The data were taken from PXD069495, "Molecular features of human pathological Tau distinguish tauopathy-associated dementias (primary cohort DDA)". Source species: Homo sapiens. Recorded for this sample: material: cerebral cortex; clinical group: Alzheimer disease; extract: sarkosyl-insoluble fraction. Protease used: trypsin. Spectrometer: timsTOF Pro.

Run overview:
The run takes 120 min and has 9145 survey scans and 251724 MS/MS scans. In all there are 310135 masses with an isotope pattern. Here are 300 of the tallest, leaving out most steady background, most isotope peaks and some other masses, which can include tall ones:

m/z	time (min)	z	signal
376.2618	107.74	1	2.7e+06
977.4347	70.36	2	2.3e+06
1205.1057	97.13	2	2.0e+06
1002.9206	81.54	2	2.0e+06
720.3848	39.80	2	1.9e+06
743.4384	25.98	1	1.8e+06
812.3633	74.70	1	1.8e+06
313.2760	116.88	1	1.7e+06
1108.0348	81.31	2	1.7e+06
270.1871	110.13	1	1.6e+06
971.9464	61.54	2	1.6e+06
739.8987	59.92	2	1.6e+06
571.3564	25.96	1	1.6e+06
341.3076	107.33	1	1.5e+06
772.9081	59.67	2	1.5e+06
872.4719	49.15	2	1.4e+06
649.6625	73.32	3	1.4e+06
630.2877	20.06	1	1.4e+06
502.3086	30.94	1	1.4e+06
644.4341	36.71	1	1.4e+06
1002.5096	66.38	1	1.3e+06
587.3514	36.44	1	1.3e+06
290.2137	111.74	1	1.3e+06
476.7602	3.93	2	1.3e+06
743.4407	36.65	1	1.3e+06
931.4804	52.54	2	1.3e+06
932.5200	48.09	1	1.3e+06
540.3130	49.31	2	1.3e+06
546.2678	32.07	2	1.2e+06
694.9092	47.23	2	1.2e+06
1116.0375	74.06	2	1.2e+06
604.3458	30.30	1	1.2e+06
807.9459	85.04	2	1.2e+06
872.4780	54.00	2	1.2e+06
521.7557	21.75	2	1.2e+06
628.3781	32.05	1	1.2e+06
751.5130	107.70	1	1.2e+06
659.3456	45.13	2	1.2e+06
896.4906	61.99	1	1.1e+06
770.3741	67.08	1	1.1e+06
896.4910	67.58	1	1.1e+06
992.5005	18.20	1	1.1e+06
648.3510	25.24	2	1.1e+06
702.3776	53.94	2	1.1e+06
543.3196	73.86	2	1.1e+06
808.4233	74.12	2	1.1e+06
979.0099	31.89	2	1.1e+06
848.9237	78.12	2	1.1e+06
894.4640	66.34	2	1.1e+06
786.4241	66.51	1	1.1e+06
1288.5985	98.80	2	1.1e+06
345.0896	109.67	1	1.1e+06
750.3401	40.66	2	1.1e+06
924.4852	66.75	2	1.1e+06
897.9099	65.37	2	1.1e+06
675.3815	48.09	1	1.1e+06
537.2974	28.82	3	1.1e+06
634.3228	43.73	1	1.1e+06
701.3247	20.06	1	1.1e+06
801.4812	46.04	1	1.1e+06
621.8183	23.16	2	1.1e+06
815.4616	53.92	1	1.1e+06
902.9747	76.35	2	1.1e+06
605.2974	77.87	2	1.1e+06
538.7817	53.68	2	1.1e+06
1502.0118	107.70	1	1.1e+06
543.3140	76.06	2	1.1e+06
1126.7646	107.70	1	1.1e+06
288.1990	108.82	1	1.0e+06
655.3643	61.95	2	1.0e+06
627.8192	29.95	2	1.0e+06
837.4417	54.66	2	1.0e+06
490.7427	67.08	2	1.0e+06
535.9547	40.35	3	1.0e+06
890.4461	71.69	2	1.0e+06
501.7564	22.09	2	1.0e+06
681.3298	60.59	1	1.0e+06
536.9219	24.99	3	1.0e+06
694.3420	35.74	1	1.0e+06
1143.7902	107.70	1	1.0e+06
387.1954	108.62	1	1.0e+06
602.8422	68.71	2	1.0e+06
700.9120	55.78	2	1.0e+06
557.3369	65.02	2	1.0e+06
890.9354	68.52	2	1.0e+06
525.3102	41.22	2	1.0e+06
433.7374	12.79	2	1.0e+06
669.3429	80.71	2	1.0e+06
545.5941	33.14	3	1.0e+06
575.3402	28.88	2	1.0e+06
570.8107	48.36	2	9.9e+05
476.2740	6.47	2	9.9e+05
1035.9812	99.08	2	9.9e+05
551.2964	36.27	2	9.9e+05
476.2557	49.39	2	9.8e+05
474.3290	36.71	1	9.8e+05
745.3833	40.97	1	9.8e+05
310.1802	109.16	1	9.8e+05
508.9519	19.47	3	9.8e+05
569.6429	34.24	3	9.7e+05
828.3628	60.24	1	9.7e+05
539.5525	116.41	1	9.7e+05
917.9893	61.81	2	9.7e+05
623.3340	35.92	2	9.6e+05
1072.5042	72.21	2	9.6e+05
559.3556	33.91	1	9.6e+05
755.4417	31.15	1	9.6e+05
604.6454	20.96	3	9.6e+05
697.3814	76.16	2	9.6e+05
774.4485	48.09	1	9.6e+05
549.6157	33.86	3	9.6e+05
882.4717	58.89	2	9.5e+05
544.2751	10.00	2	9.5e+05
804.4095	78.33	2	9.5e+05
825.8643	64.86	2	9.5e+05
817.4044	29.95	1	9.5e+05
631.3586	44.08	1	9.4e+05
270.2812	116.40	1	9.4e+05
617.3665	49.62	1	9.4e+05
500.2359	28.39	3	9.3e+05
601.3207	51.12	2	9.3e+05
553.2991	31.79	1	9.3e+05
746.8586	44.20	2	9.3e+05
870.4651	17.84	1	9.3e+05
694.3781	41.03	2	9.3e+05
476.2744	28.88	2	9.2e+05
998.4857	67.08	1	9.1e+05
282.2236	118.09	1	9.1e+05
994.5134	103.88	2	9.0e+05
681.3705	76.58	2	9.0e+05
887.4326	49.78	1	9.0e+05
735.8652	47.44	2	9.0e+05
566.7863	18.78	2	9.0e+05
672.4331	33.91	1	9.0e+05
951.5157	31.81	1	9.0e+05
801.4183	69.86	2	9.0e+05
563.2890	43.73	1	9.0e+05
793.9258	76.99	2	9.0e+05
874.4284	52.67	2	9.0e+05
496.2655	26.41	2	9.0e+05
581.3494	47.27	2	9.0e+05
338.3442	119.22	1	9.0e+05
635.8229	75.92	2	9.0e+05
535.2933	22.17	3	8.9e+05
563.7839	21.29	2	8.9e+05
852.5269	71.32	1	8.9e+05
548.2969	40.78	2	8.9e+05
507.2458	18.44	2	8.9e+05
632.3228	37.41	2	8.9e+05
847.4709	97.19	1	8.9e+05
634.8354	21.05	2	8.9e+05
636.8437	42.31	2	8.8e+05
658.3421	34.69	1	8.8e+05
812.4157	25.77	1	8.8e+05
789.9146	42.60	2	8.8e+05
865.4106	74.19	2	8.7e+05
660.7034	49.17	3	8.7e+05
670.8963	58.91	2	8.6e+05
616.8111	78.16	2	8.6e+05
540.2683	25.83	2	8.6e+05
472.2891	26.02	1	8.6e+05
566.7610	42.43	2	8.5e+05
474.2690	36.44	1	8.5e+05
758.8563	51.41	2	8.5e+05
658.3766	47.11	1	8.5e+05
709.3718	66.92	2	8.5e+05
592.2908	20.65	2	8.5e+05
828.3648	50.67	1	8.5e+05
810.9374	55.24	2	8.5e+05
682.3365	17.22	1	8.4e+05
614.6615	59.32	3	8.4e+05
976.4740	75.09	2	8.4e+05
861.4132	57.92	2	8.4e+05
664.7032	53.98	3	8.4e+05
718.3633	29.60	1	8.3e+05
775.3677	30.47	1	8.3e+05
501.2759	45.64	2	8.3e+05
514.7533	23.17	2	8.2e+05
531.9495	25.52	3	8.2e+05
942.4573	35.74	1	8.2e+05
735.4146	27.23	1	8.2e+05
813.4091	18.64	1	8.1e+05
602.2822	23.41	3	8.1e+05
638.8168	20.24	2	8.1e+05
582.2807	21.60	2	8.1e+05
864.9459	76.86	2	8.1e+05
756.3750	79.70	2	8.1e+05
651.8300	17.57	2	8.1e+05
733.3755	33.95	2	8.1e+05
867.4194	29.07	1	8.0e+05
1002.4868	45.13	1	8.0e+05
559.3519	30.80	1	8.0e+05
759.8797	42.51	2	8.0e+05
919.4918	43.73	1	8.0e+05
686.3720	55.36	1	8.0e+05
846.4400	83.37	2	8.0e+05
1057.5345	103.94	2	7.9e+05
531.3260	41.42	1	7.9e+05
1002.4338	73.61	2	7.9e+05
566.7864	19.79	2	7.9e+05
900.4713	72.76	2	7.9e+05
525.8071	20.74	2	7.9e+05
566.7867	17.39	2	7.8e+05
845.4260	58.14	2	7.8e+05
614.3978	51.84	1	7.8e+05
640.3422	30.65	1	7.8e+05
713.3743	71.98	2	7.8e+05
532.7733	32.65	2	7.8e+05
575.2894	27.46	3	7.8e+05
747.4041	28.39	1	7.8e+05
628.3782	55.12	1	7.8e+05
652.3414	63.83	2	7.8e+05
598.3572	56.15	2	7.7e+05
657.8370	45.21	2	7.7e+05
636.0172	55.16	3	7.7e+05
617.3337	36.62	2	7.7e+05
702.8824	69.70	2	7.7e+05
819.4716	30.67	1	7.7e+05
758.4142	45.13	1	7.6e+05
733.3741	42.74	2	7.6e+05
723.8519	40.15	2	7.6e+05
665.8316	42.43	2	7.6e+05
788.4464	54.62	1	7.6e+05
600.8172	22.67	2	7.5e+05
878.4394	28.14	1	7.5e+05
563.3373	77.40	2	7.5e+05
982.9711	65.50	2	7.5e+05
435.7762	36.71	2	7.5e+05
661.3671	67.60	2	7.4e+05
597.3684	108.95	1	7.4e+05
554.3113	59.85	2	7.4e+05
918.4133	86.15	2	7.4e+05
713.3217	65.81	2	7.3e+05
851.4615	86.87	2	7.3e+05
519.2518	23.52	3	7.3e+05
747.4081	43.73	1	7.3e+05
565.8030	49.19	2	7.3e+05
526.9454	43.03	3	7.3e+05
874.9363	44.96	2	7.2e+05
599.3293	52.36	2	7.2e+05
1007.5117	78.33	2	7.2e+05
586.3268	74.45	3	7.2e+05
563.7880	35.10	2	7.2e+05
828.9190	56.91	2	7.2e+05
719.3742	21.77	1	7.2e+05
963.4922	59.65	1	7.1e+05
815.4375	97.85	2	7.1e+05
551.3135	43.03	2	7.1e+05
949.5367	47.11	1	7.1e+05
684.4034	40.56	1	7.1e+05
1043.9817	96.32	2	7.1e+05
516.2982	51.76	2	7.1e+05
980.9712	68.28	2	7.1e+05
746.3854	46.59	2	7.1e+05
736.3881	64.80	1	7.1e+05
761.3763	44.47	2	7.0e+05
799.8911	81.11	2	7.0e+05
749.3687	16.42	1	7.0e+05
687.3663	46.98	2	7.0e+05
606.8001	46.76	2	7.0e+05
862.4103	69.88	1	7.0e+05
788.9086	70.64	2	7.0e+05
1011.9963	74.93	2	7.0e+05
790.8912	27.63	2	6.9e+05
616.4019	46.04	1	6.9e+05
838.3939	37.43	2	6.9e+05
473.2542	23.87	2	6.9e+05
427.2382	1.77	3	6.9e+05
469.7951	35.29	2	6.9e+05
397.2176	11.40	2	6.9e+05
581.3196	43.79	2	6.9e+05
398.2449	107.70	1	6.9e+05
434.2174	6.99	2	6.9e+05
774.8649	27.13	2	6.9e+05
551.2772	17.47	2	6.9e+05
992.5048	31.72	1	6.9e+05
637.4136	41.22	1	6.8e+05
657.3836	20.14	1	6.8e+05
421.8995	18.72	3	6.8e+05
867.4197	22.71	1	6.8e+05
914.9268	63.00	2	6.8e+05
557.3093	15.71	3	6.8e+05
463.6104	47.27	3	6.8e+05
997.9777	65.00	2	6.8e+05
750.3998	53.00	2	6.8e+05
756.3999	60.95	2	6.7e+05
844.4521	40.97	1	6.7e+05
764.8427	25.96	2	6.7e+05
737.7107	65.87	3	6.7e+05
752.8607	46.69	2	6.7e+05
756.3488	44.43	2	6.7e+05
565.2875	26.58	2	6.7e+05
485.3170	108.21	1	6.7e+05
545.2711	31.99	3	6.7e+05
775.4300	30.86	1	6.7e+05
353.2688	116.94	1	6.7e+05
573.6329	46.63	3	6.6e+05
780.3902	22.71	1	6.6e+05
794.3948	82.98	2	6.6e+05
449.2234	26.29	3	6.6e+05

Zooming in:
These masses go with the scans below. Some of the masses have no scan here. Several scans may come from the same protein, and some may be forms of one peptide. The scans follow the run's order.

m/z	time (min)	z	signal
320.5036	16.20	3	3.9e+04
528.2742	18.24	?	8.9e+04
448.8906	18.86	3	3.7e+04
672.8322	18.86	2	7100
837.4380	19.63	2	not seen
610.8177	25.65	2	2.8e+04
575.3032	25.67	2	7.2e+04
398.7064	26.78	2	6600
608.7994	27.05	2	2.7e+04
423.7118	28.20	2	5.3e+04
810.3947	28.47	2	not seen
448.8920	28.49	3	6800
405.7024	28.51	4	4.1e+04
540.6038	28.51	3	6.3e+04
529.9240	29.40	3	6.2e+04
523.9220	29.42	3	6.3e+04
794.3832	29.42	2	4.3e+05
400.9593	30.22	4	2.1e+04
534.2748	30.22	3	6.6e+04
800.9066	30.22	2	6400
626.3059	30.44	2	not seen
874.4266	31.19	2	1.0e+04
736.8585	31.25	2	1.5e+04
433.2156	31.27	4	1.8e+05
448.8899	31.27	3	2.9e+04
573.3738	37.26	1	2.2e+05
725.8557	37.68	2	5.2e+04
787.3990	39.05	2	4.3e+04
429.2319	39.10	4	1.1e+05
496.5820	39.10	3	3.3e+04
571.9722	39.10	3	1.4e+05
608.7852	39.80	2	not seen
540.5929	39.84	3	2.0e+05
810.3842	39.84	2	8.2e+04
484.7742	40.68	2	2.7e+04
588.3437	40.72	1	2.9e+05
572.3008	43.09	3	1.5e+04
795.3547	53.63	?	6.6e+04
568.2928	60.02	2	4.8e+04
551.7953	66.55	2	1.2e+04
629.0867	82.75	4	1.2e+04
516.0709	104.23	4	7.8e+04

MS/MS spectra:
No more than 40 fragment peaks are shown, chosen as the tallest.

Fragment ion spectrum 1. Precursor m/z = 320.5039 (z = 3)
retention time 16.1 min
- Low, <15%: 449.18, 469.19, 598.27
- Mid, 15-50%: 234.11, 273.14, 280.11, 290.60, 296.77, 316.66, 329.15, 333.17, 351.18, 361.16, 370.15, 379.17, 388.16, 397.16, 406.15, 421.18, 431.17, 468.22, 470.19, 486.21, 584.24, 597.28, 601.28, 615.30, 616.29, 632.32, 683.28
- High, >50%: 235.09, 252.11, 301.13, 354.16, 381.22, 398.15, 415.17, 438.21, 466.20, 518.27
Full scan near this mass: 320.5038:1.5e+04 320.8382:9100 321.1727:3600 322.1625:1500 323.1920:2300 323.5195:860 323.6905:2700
Annotated peaks: y3 381.22; y4 518.27; y5 632.32; y5²⁺ 316.66; y5-NH3 615.30
ID: IDVNHYAK
Confidence in the match: 0.50

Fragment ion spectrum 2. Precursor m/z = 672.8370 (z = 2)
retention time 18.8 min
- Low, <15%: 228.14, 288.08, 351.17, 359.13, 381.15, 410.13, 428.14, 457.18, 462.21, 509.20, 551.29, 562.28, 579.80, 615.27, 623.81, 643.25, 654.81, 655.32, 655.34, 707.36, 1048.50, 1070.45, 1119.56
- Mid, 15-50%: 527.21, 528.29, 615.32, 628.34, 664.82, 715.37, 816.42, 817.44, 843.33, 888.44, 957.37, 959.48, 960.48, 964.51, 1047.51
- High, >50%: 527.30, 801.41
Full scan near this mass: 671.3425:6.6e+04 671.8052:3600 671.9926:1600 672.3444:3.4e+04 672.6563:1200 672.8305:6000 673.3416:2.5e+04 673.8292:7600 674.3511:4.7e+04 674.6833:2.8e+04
Annotated peaks: y7 817.44; y8 964.51; y9²⁺ 551.29; y10²⁺ 579.80; y11²⁺ 615.32; b4 381.15; b6 643.25; b8 843.33; b9 957.37; b10 1070.45; b10-NH3²⁺ 527.21; internal-GHFD 457.18
ID: DAGHFDAENIKK
Confidence in the match: 0.99

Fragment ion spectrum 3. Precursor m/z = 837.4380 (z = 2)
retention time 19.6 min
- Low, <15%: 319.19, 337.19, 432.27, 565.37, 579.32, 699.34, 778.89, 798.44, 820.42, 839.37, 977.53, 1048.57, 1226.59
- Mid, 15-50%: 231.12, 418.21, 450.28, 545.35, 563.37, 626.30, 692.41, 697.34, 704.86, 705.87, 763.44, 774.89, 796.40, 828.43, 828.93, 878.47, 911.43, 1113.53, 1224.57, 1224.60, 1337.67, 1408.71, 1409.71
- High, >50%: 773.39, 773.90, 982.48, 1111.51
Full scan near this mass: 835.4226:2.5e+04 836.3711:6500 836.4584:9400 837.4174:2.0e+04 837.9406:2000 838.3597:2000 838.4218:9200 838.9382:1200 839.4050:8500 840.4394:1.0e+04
Annotated peaks: y3 418.21; y5 626.30; y6 697.34; y7 796.40; y8 911.43; y9 982.48; y10 1111.51; y11 1224.60; y12 1337.67; y13 1408.71; y13²⁺ 704.86; y14²⁺ 773.39; b3 337.19; b4 450.28; b5 563.37; b6 692.41; b7 763.44; b8 878.47; b9 977.53; b10 1048.57; b3-H2O 319.19; b4-H2O 432.27; b5-H2O 545.35; precursor-H2O²⁺ 828.43; precursor-NH3²⁺ 828.93; y14²⁺+i 773.90; y13+i 1409.71
ID: KHALLEADVAAHQDR
Confidence in the match: 0.99

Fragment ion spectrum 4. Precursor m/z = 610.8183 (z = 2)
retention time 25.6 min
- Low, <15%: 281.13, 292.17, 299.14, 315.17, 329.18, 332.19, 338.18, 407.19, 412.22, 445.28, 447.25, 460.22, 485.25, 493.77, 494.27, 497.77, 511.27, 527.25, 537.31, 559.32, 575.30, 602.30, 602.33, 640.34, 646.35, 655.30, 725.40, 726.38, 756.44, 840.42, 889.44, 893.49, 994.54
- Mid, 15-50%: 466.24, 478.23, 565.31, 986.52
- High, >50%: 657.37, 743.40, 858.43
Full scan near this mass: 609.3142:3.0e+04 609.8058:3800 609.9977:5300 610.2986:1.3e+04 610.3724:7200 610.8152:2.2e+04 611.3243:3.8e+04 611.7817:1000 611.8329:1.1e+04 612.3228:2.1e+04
Annotated peaks: y3 332.19; y4 445.28; y5 559.32; y6 646.35; y7 743.40; y8 858.43; y9 986.52; y9²⁺ 493.77; y10²⁺ 575.30; b4 478.23; b8 889.44; y3-NH3 315.17; y7-H2O 725.40; y7-NH3 726.38; y8-H2O 840.42; y9-NH3²⁺ 485.25; b4-H2O 460.22; precursor-NH3²⁺ 602.30; internal-YK 292.17; internal-PSN 299.14; internal-YKD 407.19; internal-PSNL 412.22
ID: AYKDPSNLQGK
Confidence in the match: 0.99

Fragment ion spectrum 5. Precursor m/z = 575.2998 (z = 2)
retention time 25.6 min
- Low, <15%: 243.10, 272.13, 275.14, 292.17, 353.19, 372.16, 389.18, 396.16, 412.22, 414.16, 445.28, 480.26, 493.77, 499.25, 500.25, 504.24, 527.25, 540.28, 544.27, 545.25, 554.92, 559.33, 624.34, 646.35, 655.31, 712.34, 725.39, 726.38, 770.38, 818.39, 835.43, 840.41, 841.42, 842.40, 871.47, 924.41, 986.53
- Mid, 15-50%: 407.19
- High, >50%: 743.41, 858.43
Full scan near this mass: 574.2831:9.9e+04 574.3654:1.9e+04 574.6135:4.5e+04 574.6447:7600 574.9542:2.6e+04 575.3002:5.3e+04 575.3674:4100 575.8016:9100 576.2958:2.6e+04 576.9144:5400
Against scan 4, the neutral mass is about 71.04 Da lighter. Recurring here: that scan's y4, y5, y6, y7, y8, y9 and y9²⁺. Shifted by that mass: that scan's b4 to 407.19 (b3 here).
Annotated peaks: y4 445.28; y5 559.33; y6 646.35; y7 743.41; y8 858.43; y9 986.53; y9²⁺ 493.77; b2 292.17; b3 407.19; b4 504.24; y7-H2O 725.39; y7-NH3 726.38; b2-NH3 275.14; b3-H2O 389.18; internal-PSNL 412.22; internal-DPSN 414.16; internal-PSNLQ 540.28
ID: YKDPSNLQGK
Confidence in the match: 0.99

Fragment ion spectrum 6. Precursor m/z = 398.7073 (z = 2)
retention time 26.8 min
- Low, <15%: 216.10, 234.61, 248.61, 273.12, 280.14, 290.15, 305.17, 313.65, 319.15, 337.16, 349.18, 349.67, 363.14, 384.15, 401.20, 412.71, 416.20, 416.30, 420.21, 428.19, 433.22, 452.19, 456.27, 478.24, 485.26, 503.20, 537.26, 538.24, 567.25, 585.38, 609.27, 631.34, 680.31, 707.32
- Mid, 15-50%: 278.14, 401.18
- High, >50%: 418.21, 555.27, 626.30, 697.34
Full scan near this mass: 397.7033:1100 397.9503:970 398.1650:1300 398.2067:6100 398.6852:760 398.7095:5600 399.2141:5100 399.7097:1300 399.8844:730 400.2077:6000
Against scan 3, this peptide measures about 877.46 Da lighter. Recurring here: scan 3's y3, y5 and y6.
Annotated peaks: y2 290.15; y3 418.21; y4 555.27; y4²⁺ 278.14; y5 626.30; y5²⁺ 313.65; y6 697.34; y2-NH3 273.12; y3-NH3 401.18; y4-H2O 537.26; y4-NH3 538.24; y5-NH3 609.27; y6-NH3 680.31; internal-AAH 280.14; internal-AHQ 337.16; internal-AHQD 452.19
ID: VAAHQDR
Confidence in the match: 0.99

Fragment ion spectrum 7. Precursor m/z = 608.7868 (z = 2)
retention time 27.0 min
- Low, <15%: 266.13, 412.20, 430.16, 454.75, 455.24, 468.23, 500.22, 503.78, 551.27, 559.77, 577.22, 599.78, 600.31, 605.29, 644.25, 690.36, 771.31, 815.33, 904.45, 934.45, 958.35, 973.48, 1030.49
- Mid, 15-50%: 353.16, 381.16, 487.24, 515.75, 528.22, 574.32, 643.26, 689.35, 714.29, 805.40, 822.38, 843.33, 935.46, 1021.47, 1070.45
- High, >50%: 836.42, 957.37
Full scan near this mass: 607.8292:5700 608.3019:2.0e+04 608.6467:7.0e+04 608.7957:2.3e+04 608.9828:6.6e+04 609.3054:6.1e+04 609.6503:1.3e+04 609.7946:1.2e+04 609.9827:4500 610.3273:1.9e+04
Relative to scan 2, the neutral mass is about 128.10 Da lighter. Recurring here: that scan's b4, b6, b8, b9 and b10. Shifted by that mass, divided by the ion's charge: that scan's y7 to 689.35 (y6 here), y8 to 836.42 (y7 here), y9²⁺ to 487.24 (y8²⁺ here), y10²⁺ to 515.75 (y9²⁺ here), y11²⁺ to 551.27 (y10²⁺ here).
Annotated peaks: y5 574.32; y6 689.35; y7 836.42; y8 973.48; y8²⁺ 487.24; y9 1030.49; y9²⁺ 515.75; y10²⁺ 551.27; b4 381.16; b5 528.22; b6 643.26; b7 714.29; b8 843.33; b9 957.37; b10 1070.45; a4 353.16; a5 500.22; a8 815.33; precursor-H2O²⁺ 599.78; internal-AGH 266.13; internal-DAEN 430.16
ID: DAGHFDAENIK
Confidence in the match: 0.99

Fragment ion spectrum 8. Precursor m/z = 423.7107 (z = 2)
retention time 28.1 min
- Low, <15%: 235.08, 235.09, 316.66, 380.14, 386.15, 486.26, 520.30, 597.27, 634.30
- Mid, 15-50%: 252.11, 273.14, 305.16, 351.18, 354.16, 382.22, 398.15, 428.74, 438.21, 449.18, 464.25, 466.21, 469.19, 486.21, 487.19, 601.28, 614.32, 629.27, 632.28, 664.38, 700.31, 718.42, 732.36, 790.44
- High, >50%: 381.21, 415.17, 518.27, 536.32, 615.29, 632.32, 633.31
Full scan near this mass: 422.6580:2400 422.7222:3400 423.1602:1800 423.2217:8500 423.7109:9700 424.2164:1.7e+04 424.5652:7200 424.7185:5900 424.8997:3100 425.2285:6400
Annotated peaks: y3 381.21; y4 518.27; y5 632.32; y5²⁺ 316.66; b4 466.21; b5 629.27; b6 700.31; y5-NH3 615.29; b4-NH3 449.18; a4 438.21; a5 601.28; internal-VNH 351.18; internal-NHY 415.17; internal-NHYA 486.21
ID: DVNHYAK
Confidence in the match: 0.98

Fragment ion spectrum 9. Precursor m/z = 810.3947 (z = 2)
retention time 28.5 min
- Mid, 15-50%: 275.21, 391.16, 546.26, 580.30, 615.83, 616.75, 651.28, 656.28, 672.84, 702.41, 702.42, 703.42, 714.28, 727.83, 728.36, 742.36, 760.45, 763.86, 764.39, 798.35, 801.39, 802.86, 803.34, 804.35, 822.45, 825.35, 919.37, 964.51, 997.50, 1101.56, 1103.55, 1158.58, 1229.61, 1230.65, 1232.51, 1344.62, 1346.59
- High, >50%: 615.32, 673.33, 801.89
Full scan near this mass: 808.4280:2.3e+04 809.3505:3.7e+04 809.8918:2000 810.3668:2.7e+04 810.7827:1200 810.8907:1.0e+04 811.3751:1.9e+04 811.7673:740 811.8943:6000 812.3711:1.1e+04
Compared with scan 2, this peptide measures about 275.12 Da heavier. Recurring here: scan 2's y8 and y11²⁺. Moved by the same mass: that scan's b4 to 656.28 (b6 here), b9 to 1232.51 (b11 here).
Annotated peaks: y2 275.21; y6 702.41; y8 964.51; y9 1101.56; y10 1158.58; y11 1229.61; y11²⁺ 615.32; y12²⁺ 672.84; b3 391.16; b6 656.28; b7 803.34; b11 1232.51; b11²⁺ 616.75; y13-NH3²⁺ 728.36; precursor-H2O²⁺ 801.39; precursor-NH3²⁺ 801.89
ID: FQDAGHFDAENIKK
Confidence in the match: 0.99

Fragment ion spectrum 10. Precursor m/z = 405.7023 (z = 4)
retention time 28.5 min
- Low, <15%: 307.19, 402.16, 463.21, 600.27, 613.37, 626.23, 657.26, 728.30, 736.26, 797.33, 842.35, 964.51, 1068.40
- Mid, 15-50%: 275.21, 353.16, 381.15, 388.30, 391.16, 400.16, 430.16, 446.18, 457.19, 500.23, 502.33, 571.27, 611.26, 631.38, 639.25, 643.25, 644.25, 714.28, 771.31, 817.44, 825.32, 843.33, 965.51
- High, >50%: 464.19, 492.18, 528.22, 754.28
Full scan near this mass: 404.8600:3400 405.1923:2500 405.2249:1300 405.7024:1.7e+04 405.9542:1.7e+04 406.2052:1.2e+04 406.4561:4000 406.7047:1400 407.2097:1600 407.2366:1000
Same neutral mass as scan 9, in a different charge state and at about the same time. Shared peaks include scan 9's b3, y2 and y8.
Annotated peaks: y2 275.21; y3 388.30; y4 502.33; y5 631.38; y7 817.44; y8 964.51; b3 391.16; y5-H2O 613.37; y5-H2O²⁺ 307.19; b6-NH3 639.25; y8+i 965.51
ID: FQDAGHFDAENIKK
Confidence in the match: 0.99

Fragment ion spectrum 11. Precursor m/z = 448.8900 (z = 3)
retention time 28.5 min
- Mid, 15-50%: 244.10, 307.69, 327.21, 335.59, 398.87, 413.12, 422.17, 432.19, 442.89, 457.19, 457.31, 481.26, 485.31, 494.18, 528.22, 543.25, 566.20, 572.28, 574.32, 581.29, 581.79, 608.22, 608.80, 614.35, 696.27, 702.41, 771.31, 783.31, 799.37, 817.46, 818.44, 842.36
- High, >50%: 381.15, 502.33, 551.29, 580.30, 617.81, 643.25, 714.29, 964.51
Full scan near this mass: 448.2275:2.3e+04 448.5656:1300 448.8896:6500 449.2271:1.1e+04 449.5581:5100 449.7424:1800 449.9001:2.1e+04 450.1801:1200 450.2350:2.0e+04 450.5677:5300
The same neutral mass as scan 2, in a different charge state, but 10 min later. Shared peaks include scan 2's b4, b6, y8 and y9²⁺.
Annotated peaks: y4 502.33; y6 702.41; y7 817.46; y8 964.51; y9²⁺ 551.29; b3 244.10; b4 381.15; b5 528.22; b6 643.25; b7 714.29; b8²⁺ 422.17; y4-NH3 485.31; y5-NH3 614.35; b7-H2O 696.27; precursor-H2O³⁺ 442.89
ID: DAGHFDAENIKK
Confidence in the match: 0.99

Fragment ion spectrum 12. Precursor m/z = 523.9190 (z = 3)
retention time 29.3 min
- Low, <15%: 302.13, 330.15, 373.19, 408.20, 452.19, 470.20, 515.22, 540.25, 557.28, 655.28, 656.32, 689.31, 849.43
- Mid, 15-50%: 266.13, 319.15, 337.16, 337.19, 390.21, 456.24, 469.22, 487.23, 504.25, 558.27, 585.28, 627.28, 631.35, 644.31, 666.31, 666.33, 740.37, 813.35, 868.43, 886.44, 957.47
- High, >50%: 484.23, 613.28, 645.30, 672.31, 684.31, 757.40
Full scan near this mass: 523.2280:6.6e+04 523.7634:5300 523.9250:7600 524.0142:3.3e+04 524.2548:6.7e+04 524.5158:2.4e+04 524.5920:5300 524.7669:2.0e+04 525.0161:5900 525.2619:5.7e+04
Annotated peaks: y3 390.21; y4 504.25; y6 644.31; y7 757.40; y8 886.44; y9 957.47; b2 266.13; b3 337.16; b4 484.23; b5 613.28; b6 684.31; b7 813.35; y3-NH3 373.19; y4-NH3 487.23; y5-H2O 557.28; y5-NH3 558.27; y6-NH3 627.28; y7-NH3 740.37; y8-H2O 868.43; b3-H2O 319.15; b6-H2O 666.31; b13-H2O²⁺ 689.31; a4 456.24; a5 585.28; a6 656.32
ID: HQAFEAELS[-18.0106]ANQSR
Confidence in the match: 0.70

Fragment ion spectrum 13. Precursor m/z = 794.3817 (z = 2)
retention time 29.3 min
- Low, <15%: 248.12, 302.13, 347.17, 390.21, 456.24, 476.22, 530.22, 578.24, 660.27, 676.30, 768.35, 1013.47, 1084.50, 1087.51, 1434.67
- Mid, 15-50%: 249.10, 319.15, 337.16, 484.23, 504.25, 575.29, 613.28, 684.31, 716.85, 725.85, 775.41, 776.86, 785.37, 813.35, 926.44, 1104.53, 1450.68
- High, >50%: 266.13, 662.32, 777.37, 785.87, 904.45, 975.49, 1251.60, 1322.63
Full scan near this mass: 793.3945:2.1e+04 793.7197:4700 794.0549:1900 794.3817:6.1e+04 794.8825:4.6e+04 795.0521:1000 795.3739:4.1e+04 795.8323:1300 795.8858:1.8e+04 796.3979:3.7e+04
Annotated peaks: y3 390.21; y4 504.25; y5 575.29; y6 662.32; y7 775.41; y8 904.45; y9 975.49; y10 1104.53; y11 1251.60; y12 1322.63; y13 1450.68; y13²⁺ 725.85; b2 266.13; b3 337.16; b4 484.23; b5 613.28; b6 684.31; b7 813.35; b8 926.44; b9 1013.47; b10 1084.50; y10-NH3 1087.51; y13-H2O²⁺ 716.85; b2-H2O 248.12; b2-NH3 249.10; b3-H2O 319.15; a4 456.24; precursor-H2O²⁺ 785.37; precursor-NH3²⁺ 785.87; internal-QAF 347.17
ID: HQAFEAELSANQSR
Confidence in the match: 0.99

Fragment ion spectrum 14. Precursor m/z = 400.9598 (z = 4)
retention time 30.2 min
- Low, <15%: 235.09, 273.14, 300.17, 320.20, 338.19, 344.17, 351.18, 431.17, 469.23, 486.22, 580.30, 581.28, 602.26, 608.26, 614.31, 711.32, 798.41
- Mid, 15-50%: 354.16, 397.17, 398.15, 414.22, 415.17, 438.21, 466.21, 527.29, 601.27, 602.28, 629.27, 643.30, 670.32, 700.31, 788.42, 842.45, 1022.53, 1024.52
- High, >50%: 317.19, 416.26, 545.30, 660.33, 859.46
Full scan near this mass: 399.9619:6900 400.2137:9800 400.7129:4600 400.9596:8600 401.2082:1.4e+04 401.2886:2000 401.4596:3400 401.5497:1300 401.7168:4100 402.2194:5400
Annotated peaks: y3 317.19; y4 416.26; y5 545.30; y6 660.33; y7 788.42; y8 859.46; y9 1022.53; y10²⁺ 580.30; y3-NH3 300.17; y5-H2O 527.29; y6-NH3 643.30; y8-NH3 842.45; internal-VNH 351.18; internal-NHY 415.17; internal-DVNH 466.21
ID: IDVNHYAKDEVAAR
Confidence in the match: 0.99

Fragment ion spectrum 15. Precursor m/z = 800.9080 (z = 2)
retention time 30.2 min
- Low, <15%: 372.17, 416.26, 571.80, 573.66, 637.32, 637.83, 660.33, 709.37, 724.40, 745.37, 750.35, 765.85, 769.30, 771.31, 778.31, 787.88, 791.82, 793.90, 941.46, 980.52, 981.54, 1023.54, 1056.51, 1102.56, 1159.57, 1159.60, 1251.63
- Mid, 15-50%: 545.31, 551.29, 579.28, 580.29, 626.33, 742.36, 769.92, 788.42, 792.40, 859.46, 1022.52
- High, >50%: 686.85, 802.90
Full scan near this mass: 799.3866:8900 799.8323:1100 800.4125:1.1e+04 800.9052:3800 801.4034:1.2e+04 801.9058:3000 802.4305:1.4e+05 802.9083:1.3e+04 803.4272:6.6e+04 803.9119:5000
The same neutral mass as scan 14, at another charge and at about the same time. The peaks in common include that scan's y4, y5, y6, y7, y8, y9 and y10²⁺.
Annotated peaks: y4 416.26; y5 545.31; y6 660.33; y7 788.42; y8 859.46; y9 1022.52; y10 1159.60; y10²⁺ 580.29; y11²⁺ 637.32; y12²⁺ 686.85; b5 579.28; b6 742.36; b9 1056.51; a5 551.29; precursor-NH3²⁺ 792.40; internal-HYA 372.17
ID: IDVNHYAKDEVAAR
Confidence in the match: 0.99

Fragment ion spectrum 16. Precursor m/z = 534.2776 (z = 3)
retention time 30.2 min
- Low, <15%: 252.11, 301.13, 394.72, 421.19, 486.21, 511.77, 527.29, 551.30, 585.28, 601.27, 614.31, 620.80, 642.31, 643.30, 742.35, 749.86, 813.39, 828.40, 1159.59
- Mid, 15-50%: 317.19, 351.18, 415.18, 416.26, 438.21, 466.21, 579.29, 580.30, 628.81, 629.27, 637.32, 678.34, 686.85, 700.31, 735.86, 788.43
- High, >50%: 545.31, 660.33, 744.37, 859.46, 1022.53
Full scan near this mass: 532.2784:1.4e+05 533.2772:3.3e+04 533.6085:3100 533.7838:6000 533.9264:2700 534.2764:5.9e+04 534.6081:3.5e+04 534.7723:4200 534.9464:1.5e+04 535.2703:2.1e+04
The same neutral mass as scan 14, at another charge and at about the same time. Recurring here: that scan's y3, y4, y5, y6, y7, y8, y9 and y10²⁺.
Annotated peaks: y3 317.19; y4 416.26; y5 545.31; y6 660.33; y7 788.43; y7²⁺ 394.72; y8 859.46; y9 1022.53; y9²⁺ 511.77; y10 1159.59; y10²⁺ 580.30; y11²⁺ 637.32; y12²⁺ 686.85; y13²⁺ 744.37; b5 579.29; b6 742.35; b7 813.39; b12²⁺ 678.34; y5-H2O 527.29; y6-NH3 643.30; y11-NH3²⁺ 628.81; y13-NH3²⁺ 735.86; internal-NH 252.11; internal-HY 301.13; internal-VNH 351.18; internal-DVNH 466.21; internal-NHYA 486.21
ID: IDVNHYAKDEVAAR
Confidence in the match: 0.99

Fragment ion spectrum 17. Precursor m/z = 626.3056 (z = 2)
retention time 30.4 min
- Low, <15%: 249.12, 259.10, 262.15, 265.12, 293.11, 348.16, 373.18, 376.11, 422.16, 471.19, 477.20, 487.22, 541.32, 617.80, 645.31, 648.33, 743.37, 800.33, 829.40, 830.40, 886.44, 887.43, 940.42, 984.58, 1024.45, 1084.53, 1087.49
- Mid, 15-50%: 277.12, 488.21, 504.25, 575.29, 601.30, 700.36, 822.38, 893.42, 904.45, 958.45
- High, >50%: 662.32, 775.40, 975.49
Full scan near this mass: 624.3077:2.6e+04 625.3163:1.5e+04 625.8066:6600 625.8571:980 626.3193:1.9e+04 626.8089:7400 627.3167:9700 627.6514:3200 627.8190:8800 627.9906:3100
Relative to scan 13, this peptide measures about 336.15 Da lighter. Shared peaks include scan 13's y4, y5, y6, y7, y8 and y9. Moved by the same mass: scan 13's b5 to 277.12 (b2 here), b6 to 348.16 (b3 here), b7 to 477.20 (b4 here).
Annotated peaks: y2 262.15; y4 504.25; y5 575.29; y6 662.32; y7 775.40; y8 904.45; y9 975.49; b2 277.12; b3 348.16; b4 477.20; y3-NH3 373.18; y4-NH3 487.22; y6-NH3 645.31; y8-H2O 886.44; y8-NH3 887.43; y9-NH3 958.45; y10-NH3 1087.49; a2 249.12
ID: FEAELSANQSR
Confidence in the match: 0.99

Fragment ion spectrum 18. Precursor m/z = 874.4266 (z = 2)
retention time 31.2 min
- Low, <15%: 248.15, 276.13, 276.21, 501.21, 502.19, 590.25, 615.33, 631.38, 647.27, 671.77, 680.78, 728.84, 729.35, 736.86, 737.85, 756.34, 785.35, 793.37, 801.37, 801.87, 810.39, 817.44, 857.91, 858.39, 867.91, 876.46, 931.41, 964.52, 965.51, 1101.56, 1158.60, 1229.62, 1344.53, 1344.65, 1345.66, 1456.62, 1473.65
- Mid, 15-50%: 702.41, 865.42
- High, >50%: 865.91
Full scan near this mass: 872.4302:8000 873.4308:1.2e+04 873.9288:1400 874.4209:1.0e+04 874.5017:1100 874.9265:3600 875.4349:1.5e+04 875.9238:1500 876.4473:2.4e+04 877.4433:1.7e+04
Relative to scan 10, the neutral mass is about 128.06 Da heavier. Shared peaks include scan 10's y5, y7 and y8.
Annotated peaks: y5 631.38; y6 702.41; y7 817.44; y8 964.52; y9 1101.56; y10 1158.60; y11 1229.62; y11²⁺ 615.33; y12 1344.65; y13²⁺ 736.86; y14²⁺ 810.39; b2 276.13; b5 590.25; b6 647.27; b8 931.41; b12²⁺ 680.78; b13 1473.65; b14²⁺ 801.37; y14-NH3²⁺ 801.87; b4-H2O 501.21; b4-NH3 502.19; b12-H2O²⁺ 671.77; b13-NH3 1456.62; precursor-H2O²⁺ 865.42; precursor-NH3²⁺ 865.91; y12+i 1345.66
ID: QFQDAGHFDAENIKK
Confidence in the match: 0.99

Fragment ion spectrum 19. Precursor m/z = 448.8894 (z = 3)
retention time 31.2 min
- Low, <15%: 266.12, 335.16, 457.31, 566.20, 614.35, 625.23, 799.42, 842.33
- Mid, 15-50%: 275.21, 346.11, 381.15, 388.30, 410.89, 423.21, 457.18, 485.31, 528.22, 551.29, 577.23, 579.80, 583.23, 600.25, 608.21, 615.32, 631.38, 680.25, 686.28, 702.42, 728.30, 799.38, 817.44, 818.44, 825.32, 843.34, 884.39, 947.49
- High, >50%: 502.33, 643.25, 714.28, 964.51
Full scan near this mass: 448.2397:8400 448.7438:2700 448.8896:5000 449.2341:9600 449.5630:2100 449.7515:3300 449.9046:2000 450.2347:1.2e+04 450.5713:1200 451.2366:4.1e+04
The same precursor as scan 11, but 3 min later. The peaks in common include that scan's b5, b6, b7, y4, y6, y7, y8 and y9²⁺.
Annotated peaks: y2 275.21; y3 388.30; y4 502.33; y5 631.38; y6 702.42; y7 817.44; y8 964.51; y9²⁺ 551.29; y10²⁺ 579.80; y11²⁺ 615.32; b4 381.15; b5 528.22; b6 643.25; b7 714.28; b8 843.34; y4-NH3 485.31; y5-NH3 614.35; y7-H2O 799.42; y8-NH3 947.49; b6-H2O 625.23; b8-H2O 825.32; internal-AGH 266.12; internal-GHFD 457.18
ID: DAGHFDAENIKK
Confidence in the match: 0.99

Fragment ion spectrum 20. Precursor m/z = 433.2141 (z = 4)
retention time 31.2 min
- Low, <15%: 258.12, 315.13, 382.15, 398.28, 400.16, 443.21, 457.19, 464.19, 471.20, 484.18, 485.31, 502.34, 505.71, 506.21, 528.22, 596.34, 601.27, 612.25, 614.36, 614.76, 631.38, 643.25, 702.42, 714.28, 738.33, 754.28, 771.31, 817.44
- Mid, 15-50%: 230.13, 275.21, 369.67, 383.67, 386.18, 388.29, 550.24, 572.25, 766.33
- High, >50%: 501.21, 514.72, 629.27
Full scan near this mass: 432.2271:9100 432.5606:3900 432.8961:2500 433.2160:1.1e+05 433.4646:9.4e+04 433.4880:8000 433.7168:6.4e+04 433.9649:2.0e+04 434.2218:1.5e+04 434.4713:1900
Relative to scan 18, this peptide measures about 18.01 Da lighter. Recurring here: that scan's y5, y6 and y7. Shifted by that mass: that scan's b5 to 572.25, b6 to 629.27.
Annotated peaks: y2 275.21; y3 388.29; y4 502.34; y5 631.38; y6 702.42; y7 817.44; b4 501.21; b5 572.25; b6 629.27; b7 766.33; b7²⁺ 383.67; b9²⁺ 514.72; b10²⁺ 550.24; b11²⁺ 614.76; y4-NH3 485.31; b2-H2O 258.12; b3-H2O 386.18; b4-NH3 484.18; b6-NH3 612.25; b9-H2O²⁺ 505.71; b9-NH3²⁺ 506.21; a7 738.33; internal-AEN 315.13; internal-HFD 400.16; internal-HFDA 471.20
ID: QFQD[-18.0106]AGHFDAENIKK
Confidence in the match: 0.80

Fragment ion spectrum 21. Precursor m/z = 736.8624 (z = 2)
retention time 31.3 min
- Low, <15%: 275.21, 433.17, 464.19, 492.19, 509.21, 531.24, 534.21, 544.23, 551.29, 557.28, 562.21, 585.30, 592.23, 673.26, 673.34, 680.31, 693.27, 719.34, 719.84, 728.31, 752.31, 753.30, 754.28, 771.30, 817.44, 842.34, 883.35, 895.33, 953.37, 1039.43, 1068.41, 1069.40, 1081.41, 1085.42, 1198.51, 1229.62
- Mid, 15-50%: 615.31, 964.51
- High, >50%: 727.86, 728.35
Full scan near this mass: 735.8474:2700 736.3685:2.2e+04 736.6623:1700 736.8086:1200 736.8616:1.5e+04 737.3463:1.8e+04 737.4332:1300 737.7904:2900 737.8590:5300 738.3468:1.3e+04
Relative to scan 2, this peptide measures about 128.05 Da heavier. Recurring here: that scan's y7, y8, y9²⁺ and y11²⁺. Moved by the same mass: that scan's b4 to 509.21 (b5 here), b6 to 771.30 (b7 here), b9 to 1085.42 (b10 here), b10 to 1198.51 (b11 here).
Annotated peaks: y2 275.21; y7 817.44; y8 964.51; y9²⁺ 551.29; y11 1229.62; y11²⁺ 615.31; b5 509.21; b7 771.30; b8 842.34; b10 1085.42; b11 1198.51; b5-NH3 492.19; b7-H2O 753.30; b7-NH3 754.28; b9-H2O 953.37; b10-NH3 1068.41; b10-H2O²⁺ 534.21; precursor-H2O²⁺ 727.86; precursor-NH3²⁺ 728.35
ID: QDAGHFDAENIKK
Confidence in the match: 0.99

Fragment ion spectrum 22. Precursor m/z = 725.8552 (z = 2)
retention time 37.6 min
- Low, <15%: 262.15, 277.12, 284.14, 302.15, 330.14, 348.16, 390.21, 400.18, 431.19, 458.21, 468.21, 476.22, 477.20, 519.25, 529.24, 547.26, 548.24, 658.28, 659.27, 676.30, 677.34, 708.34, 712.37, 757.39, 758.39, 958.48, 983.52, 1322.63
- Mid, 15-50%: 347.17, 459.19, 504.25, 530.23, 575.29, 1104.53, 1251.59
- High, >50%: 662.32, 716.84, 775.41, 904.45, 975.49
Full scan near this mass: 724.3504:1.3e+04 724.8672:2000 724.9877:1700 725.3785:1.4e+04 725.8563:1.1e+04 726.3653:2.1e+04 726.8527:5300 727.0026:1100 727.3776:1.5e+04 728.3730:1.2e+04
Relative to scan 13, this peptide measures about 137.05 Da lighter. Shared peaks include that scan's y5, y6, y7, y8, y9, y10, y11 and y12. Moved by the same mass: that scan's b4 to 347.17 (b3 here), b5 to 476.22 (b4 here), b6 to 547.26 (b5 here), b7 to 676.30 (b6 here).
Annotated peaks: y2 262.15; y3 390.21; y4 504.25; y5 575.29; y6 662.32; y7 775.41; y8 904.45; y9 975.49; y10 1104.53; y11 1251.59; y12 1322.63; b3 347.17; b4 476.22; b5 547.26; b6 676.30; y7-H2O 757.39; y7-NH3 758.39; b3-NH3 330.14; b4-H2O 458.21; b4-NH3 459.19; b5-H2O 529.24; b5-NH3 530.23; b6-H2O 658.28; b6-NH3 659.27; a5 519.25; precursor-H2O²⁺ 716.84; internal-FE 277.12; internal-AFE 348.16
ID: QAFEAELSANQSR
Confidence in the match: 0.99

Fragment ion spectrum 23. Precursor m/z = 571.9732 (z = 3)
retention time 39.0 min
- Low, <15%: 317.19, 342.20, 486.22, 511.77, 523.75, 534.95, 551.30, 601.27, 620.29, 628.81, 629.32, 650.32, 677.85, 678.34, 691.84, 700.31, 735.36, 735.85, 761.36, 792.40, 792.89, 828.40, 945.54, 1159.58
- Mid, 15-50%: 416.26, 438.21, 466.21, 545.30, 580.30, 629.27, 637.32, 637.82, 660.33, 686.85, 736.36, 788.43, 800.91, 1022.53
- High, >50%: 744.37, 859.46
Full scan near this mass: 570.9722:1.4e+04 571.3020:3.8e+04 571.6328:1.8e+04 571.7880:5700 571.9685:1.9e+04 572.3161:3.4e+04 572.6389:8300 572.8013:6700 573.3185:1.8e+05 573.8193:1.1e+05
Compared with scan 16, the neutral mass is about 113.09 Da heavier. The peaks in common include scan 16's y8, y9, y9²⁺, y10, y10²⁺, y11²⁺, y12²⁺ and y13²⁺.
Annotated peaks: y3 317.19; y4 416.26; y5 545.30; y6 660.33; y7 788.43; y8 859.46; y9 1022.53; y9²⁺ 511.77; y10 1159.58; y10²⁺ 580.30; y11²⁺ 637.32; y12²⁺ 686.85; y13²⁺ 744.37; y14²⁺ 800.91; b3 342.20; y11-NH3²⁺ 628.81; y12-H2O²⁺ 677.85; y12-NH3²⁺ 678.34; y13-H2O²⁺ 735.36; y13-NH3²⁺ 735.85; y14-NH3²⁺ 792.40; internal-DVNH 466.21; y11²⁺+i 637.82; y13-NH3²⁺+i 736.36
ID: LIDVNHYAKDEVAAR
Confidence in the match: 0.99

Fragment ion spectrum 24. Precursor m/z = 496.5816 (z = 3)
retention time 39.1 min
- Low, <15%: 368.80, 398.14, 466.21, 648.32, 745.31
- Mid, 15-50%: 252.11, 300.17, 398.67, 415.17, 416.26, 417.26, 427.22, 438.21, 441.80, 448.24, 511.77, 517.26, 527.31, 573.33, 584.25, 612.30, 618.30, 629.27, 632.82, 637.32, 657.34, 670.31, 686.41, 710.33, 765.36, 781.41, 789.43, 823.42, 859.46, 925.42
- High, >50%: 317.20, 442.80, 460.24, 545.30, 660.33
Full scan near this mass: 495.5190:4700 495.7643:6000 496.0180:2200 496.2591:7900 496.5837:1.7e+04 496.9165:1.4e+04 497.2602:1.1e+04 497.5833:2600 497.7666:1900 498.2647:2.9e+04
Against scan 15, this peptide measures about 113.08 Da lighter. Shared peaks include scan 15's y4, y5, y6, y8 and y11²⁺. Shifted by that mass: scan 15's b5 to 466.21 (b4 here), b6 to 629.27 (b5 here).
Annotated peaks: y3 317.20; y4 416.26; y5 545.30; y6 660.33; y8 859.46; y9²⁺ 511.77; y11²⁺ 637.32; b4 466.21; b5 629.27; y3-NH3 300.17; b8-H2O 925.42; a4 438.21; internal-NHY 415.17
ID: DVNHYAKDEVAAR
Confidence in the match: 0.99

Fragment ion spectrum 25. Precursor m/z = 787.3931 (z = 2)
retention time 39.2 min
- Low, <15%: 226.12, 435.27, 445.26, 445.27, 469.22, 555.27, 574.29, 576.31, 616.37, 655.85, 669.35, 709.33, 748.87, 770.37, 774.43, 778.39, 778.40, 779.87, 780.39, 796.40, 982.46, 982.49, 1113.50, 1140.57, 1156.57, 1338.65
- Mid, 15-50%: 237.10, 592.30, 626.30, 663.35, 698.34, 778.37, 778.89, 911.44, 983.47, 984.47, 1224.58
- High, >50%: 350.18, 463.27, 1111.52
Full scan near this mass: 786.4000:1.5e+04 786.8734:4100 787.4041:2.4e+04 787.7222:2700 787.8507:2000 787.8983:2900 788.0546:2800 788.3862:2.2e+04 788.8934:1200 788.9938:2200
Relative to scan 3, the neutral mass is about 100.09 Da lighter. The peaks in common include that scan's y5, y7, y8, y9, y10 and y11. Shifted by that mass: scan 3's b3 to 237.10 (b2 here), b5 to 463.27 (b4 here), b7 to 663.35 (b6 here), b8 to 778.37 (b7 here).
Annotated peaks: y4 555.27; y5 626.30; y7 796.40; y8 911.44; y9 982.46; y10 1111.52; y11 1224.58; y12²⁺ 669.35; b2 237.10; b3 350.18; b4 463.27; b5 592.30; b6 663.35; b7 778.37; b11 1156.57; y7-H2O 778.40; b4-H2O 445.26; b5-H2O 574.29; a4 435.27; precursor-H2O²⁺ 778.39; precursor-NH3²⁺ 778.89
ID: [+27.9949]-HALLEADVAAHQDR
Confidence in the match: 0.85

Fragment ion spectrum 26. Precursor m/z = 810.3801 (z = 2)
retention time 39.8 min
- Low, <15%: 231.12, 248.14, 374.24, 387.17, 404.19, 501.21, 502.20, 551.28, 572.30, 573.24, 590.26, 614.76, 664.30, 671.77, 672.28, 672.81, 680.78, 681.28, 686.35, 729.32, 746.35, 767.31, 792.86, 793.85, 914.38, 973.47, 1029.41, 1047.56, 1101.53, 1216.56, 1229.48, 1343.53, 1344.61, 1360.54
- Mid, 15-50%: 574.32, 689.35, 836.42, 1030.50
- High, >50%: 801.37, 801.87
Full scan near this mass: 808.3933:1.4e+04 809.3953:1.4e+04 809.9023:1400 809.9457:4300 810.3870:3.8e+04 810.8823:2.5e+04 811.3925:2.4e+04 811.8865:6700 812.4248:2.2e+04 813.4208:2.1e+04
Compared with scan 18, the neutral mass is about 128.09 Da lighter. The peaks in common include scan 18's b5 and b12²⁺. Shifted by that mass: scan 18's y6 to 574.32 (y5 here), y7 to 689.35 (y6 here), y8 to 836.42 (y7 here), y9 to 973.47 (y8 here), y10 to 1030.50 (y9 here).
Annotated peaks: y3 374.24; y5 574.32; y6 689.35; y7 836.42; y8 973.47; y9 1030.50; y10 1101.53; y10²⁺ 551.28; y11 1216.56; y12 1344.61; y12²⁺ 672.81; y13²⁺ 746.35; b3 404.19; b5 590.26; b12²⁺ 680.78; y12-NH3²⁺ 664.30; b3-NH3 387.17; b4-H2O 501.21; b4-NH3 502.20; b7-NH3 767.31; b8-NH3 914.38; b9-NH3 1029.41; b11-NH3 1229.48; b11-H2O²⁺ 614.76; b12-NH3 1343.53; b12-H2O²⁺ 671.77; a2 248.14; precursor-H2O²⁺ 801.37; precursor-NH3²⁺ 801.87; b12²⁺+i 681.28
ID: QFQDAGHFDAENIK
Confidence in the match: 0.99

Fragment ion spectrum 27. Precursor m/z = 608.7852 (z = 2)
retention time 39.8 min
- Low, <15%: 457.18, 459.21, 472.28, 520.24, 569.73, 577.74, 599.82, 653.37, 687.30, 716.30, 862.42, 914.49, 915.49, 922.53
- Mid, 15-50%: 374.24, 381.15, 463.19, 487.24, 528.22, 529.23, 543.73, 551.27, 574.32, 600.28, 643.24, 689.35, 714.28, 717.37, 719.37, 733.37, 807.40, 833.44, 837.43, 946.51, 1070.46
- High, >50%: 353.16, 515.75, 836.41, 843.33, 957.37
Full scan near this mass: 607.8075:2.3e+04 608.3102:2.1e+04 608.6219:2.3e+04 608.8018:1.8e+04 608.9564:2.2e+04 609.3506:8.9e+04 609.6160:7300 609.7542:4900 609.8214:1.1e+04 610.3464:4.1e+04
The same precursor as scan 7, but 13 min later. The peaks in common include scan 7's b9, b10, y5, y6, y7, y8²⁺, y9²⁺ and y10²⁺.
Annotated peaks: y3 374.24; y5 574.32; y6 689.35; y7 836.41; y8²⁺ 487.24; y9²⁺ 515.75; y10²⁺ 551.27; b4 381.15; b5 528.22; b6 643.24; b7 714.28; b8 843.33; b9 957.37; b10 1070.46; a4 353.16; internal-GHFD 457.18
ID: DAGHFDAENIK
Confidence in the match: 0.99

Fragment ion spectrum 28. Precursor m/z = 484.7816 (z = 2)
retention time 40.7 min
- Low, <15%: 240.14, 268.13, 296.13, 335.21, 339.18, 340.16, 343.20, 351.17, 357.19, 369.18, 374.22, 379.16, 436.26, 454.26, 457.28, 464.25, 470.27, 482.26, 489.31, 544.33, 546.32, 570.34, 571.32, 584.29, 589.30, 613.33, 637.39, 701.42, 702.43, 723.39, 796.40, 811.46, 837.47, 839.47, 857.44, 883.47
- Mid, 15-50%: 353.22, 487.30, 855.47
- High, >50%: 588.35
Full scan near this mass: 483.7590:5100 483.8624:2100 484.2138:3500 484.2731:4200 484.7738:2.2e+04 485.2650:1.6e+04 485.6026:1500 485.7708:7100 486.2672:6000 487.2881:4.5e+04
Annotated peaks: y3 374.22; y4 487.30; y5 588.35; y8 855.47; b3 268.13; b5 482.26; y3-NH3 357.19; y4-NH3 470.27; y5-H2O 570.34; y5-NH3 571.32; y8-H2O 837.47; b5-H2O 464.25; a5 454.26; internal-TIQ 343.20; internal-D[-18.0106]GIT 369.18
ID: ID[-18.0106]GITIQAR
Confidence in the match: 0.85

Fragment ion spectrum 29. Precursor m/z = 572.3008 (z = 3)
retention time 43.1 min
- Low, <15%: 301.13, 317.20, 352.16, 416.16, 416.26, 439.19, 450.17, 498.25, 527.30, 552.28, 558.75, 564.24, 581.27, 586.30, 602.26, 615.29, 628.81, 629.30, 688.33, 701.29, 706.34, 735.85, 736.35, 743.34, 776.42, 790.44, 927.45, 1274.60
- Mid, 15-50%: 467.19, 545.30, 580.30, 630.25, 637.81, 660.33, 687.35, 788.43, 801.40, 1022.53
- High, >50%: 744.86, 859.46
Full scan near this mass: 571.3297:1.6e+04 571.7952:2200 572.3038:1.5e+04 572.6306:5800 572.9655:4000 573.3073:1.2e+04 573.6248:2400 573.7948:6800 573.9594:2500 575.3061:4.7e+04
Against scan 23, the neutral mass is about 0.98 Da heavier. Shared peaks include that scan's y3, y4, y5, y6, y7, y8, y9 and y10²⁺. Shifted by that mass, divided by the ion's charge: that scan's y11²⁺ to 637.81, y12²⁺ to 687.35, y13²⁺ to 744.86, y14²⁺ to 801.40.
Annotated peaks: y3 317.20; y4 416.26; y5 545.30; y6 660.33; y7 788.43; y8 859.46; y9 1022.53; y10²⁺ 580.30; y11²⁺ 637.81; y12²⁺ 687.35; y13²⁺ 744.86; y14²⁺ 801.40; b8 927.45; y11-H2O²⁺ 628.81; y11-NH3²⁺ 629.30; y13-H2O²⁺ 735.85; y13-NH3²⁺ 736.35; internal-VN[+0.9840]H 352.16; internal-N[+0.9840]HY 416.16; internal-DVN[+0.9840]H 467.19
ID: LIDVN[+0.9840]HYAKDEVAAR
Confidence in the match: 0.99

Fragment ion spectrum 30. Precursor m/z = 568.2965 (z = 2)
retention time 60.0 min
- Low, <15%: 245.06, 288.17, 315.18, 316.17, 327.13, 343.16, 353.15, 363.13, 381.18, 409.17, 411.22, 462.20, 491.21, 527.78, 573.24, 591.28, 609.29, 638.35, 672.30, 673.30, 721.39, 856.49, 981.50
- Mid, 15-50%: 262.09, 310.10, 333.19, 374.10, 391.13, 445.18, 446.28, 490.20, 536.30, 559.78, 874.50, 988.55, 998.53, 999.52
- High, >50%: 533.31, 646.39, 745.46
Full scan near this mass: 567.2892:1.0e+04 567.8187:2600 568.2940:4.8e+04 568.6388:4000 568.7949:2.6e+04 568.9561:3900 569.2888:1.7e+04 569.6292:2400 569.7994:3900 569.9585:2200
Annotated peaks: y2 333.19; y3 446.28; y4 533.31; y5 646.39; y6 745.46; y7 874.50; y8 988.55; b2 262.09; b3 391.13; b4 490.20; y2-NH3 316.17; y5-NH3²⁺ 315.18; y7-H2O 856.49; b2-NH3 245.06; b3-CH4SO 327.13; b3-NH3 374.10; b6-H2O 672.30; b6-NH3 673.30; a3 363.13; a4 462.20; precursor-CH4SO²⁺ 536.30; precursor-NH3²⁺ 559.78; internal-NEV 343.16
ID: M[+15.9949]NEVISLWK
Confidence in the match: 0.99

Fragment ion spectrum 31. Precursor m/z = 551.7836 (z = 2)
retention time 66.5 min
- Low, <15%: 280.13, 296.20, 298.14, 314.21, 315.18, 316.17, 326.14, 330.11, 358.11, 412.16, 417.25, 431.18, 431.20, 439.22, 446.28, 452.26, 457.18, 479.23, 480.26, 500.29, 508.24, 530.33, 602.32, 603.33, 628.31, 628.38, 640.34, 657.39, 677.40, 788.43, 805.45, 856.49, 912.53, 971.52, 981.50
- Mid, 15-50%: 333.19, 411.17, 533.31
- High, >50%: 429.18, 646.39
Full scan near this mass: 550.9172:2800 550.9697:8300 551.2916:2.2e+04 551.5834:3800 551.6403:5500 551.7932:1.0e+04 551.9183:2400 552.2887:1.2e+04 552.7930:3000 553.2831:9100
Against scan 30, this peptide measures about 33.03 Da lighter. Shared peaks include that scan's y2, y3, y4 and y5. Moved by the same mass: that scan's b3 to 358.11, b4 to 457.18.
Annotated peaks: y2 333.19; y3 446.28; y4 533.31; y5 646.39; y8 971.52; b3 358.11; b4 457.18; y2-H2O 315.18; y2-NH3 316.17; y5-H2O 628.38; y7-H2O 856.49; a3 330.11; a4 429.18; internal-ISL-H2O 296.20; internal-ISL 314.21; internal-N[-17.0265]EV 326.14; internal-N[-17.0265]EVI 439.22; internal-ISLW 500.29
ID: MN[-17.0265]EVISLWK
Confidence in the match: 0.75

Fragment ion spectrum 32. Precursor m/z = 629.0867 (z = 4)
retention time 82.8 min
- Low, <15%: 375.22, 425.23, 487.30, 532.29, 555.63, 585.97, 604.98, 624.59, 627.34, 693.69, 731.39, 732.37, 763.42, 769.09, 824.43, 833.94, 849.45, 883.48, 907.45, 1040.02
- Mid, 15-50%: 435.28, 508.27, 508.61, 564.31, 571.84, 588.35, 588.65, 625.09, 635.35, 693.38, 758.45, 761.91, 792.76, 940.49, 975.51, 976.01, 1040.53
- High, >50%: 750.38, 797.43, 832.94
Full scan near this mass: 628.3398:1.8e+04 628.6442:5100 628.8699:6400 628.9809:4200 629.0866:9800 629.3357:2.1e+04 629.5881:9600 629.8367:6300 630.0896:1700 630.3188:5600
Annotated peaks: y4 487.30; y5 588.35; y7 758.45; y10²⁺ 571.84; y12²⁺ 693.38; y13²⁺ 761.91; y13³⁺ 508.27; y14²⁺ 797.43; y15²⁺ 832.94; y15³⁺ 555.63; y16³⁺ 588.65; y18²⁺ 975.51; y19²⁺ 1040.02; y19³⁺ 693.69; y20³⁺ 731.39; y21³⁺ 769.09; y22³⁺ 792.76; b4 435.28; b5 564.31; b6 635.35; b7 750.38; b8 849.45; b8²⁺ 425.23; b16³⁺ 585.97; b17³⁺ 604.98; y15-NH3²⁺ 824.43; b7-H2O 732.37; precursor-H2O⁴⁺ 624.59; y18²⁺+i 976.01
ID: HALLEADVAAHQDRIDGITIQAR
Confidence in the match: 0.99

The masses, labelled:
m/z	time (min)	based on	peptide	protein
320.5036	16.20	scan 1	IDVNHYAK (only a guess)	SPTAN1, if the peptide is right
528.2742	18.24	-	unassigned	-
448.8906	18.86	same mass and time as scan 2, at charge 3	DAGHFDAENIKK	SPTAN1
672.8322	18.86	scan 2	DAGHFDAENIKK	SPTAN1
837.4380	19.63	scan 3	KHALLEADVAAHQDR	SPTAN1
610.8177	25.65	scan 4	AYKDPSNLQGK	SPTAN1
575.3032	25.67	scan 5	YKDPSNLQGK	SPTAN1
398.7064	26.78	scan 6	VAAHQDR	SPTAN1
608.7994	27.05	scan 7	DAGHFDAENIK	SPTAN1
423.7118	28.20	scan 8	DVNHYAK	SPTAN1
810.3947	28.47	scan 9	FQDAGHFDAENIKK	SPTAN1
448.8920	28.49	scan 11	DAGHFDAENIKK	SPTAN1
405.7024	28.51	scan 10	FQDAGHFDAENIKK	SPTAN1
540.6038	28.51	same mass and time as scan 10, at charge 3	FQDAGHFDAENIKK	SPTAN1
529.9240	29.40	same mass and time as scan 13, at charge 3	HQAFEAELSANQSR	SPTAN1
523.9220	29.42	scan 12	HQAFEAELS[-18.0106]ANQSR (uncertain)	SPTAN1, if the peptide is right
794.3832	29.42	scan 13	HQAFEAELSANQSR	SPTAN1
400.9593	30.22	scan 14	IDVNHYAKDEVAAR	SPTAN1
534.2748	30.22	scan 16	IDVNHYAKDEVAAR	SPTAN1
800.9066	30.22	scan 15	IDVNHYAKDEVAAR	SPTAN1
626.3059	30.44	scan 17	FEAELSANQSR	SPTAN1
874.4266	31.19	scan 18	QFQDAGHFDAENIKK	SPTAN1
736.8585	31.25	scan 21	QDAGHFDAENIKK	SPTAN1
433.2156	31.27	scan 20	QFQD[-18.0106]AGHFDAENIKK (uncertain)	SPTAN1, if the peptide is right
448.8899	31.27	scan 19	DAGHFDAENIKK	SPTAN1
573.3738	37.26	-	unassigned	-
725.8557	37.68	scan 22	QAFEAELSANQSR	SPTAN1
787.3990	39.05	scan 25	[+27.9949]-HALLEADVAAHQDR	SPTAN1
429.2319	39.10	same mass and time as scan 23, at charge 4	LIDVNHYAKDEVAAR	SPTAN1
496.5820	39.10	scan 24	DVNHYAKDEVAAR	SPTAN1
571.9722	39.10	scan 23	LIDVNHYAKDEVAAR	SPTAN1
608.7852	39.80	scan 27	DAGHFDAENIK	SPTAN1
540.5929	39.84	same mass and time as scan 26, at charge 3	QFQDAGHFDAENIK	SPTAN1
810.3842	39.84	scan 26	QFQDAGHFDAENIK	SPTAN1
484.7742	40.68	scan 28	ID[-18.0106]GITIQAR	SPTAN1
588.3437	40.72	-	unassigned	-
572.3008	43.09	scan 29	LIDVN[+0.9840]HYAKDEVAAR	SPTAN1
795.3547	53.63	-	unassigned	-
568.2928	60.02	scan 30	M[+15.9949]NEVISLWK	SPTAN1
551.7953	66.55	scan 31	MN[-17.0265]EVISLWK (uncertain)	SPTAN1, if the peptide is right
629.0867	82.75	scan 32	HALLEADVAAHQDRIDGITIQAR	SPTAN1
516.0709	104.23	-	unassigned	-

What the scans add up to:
- Scans 2, 3, 4, 5, 6, 7, 8, 9, 10, 11, 13, 14, 15, 16, 17, 18, 19, 21, 22, 23, 24, 25, 26, 27, 28, 29, 30 and 32: 21 peptides of Spectrin alpha chain, non-erythrocytic 1 (SPTAN1, Q13813). These scans cover residues 600-610, 614-627, 638-661 and 719-757 of its 2472 residues. Scans 1, 12, 20 and 31 may belong here too.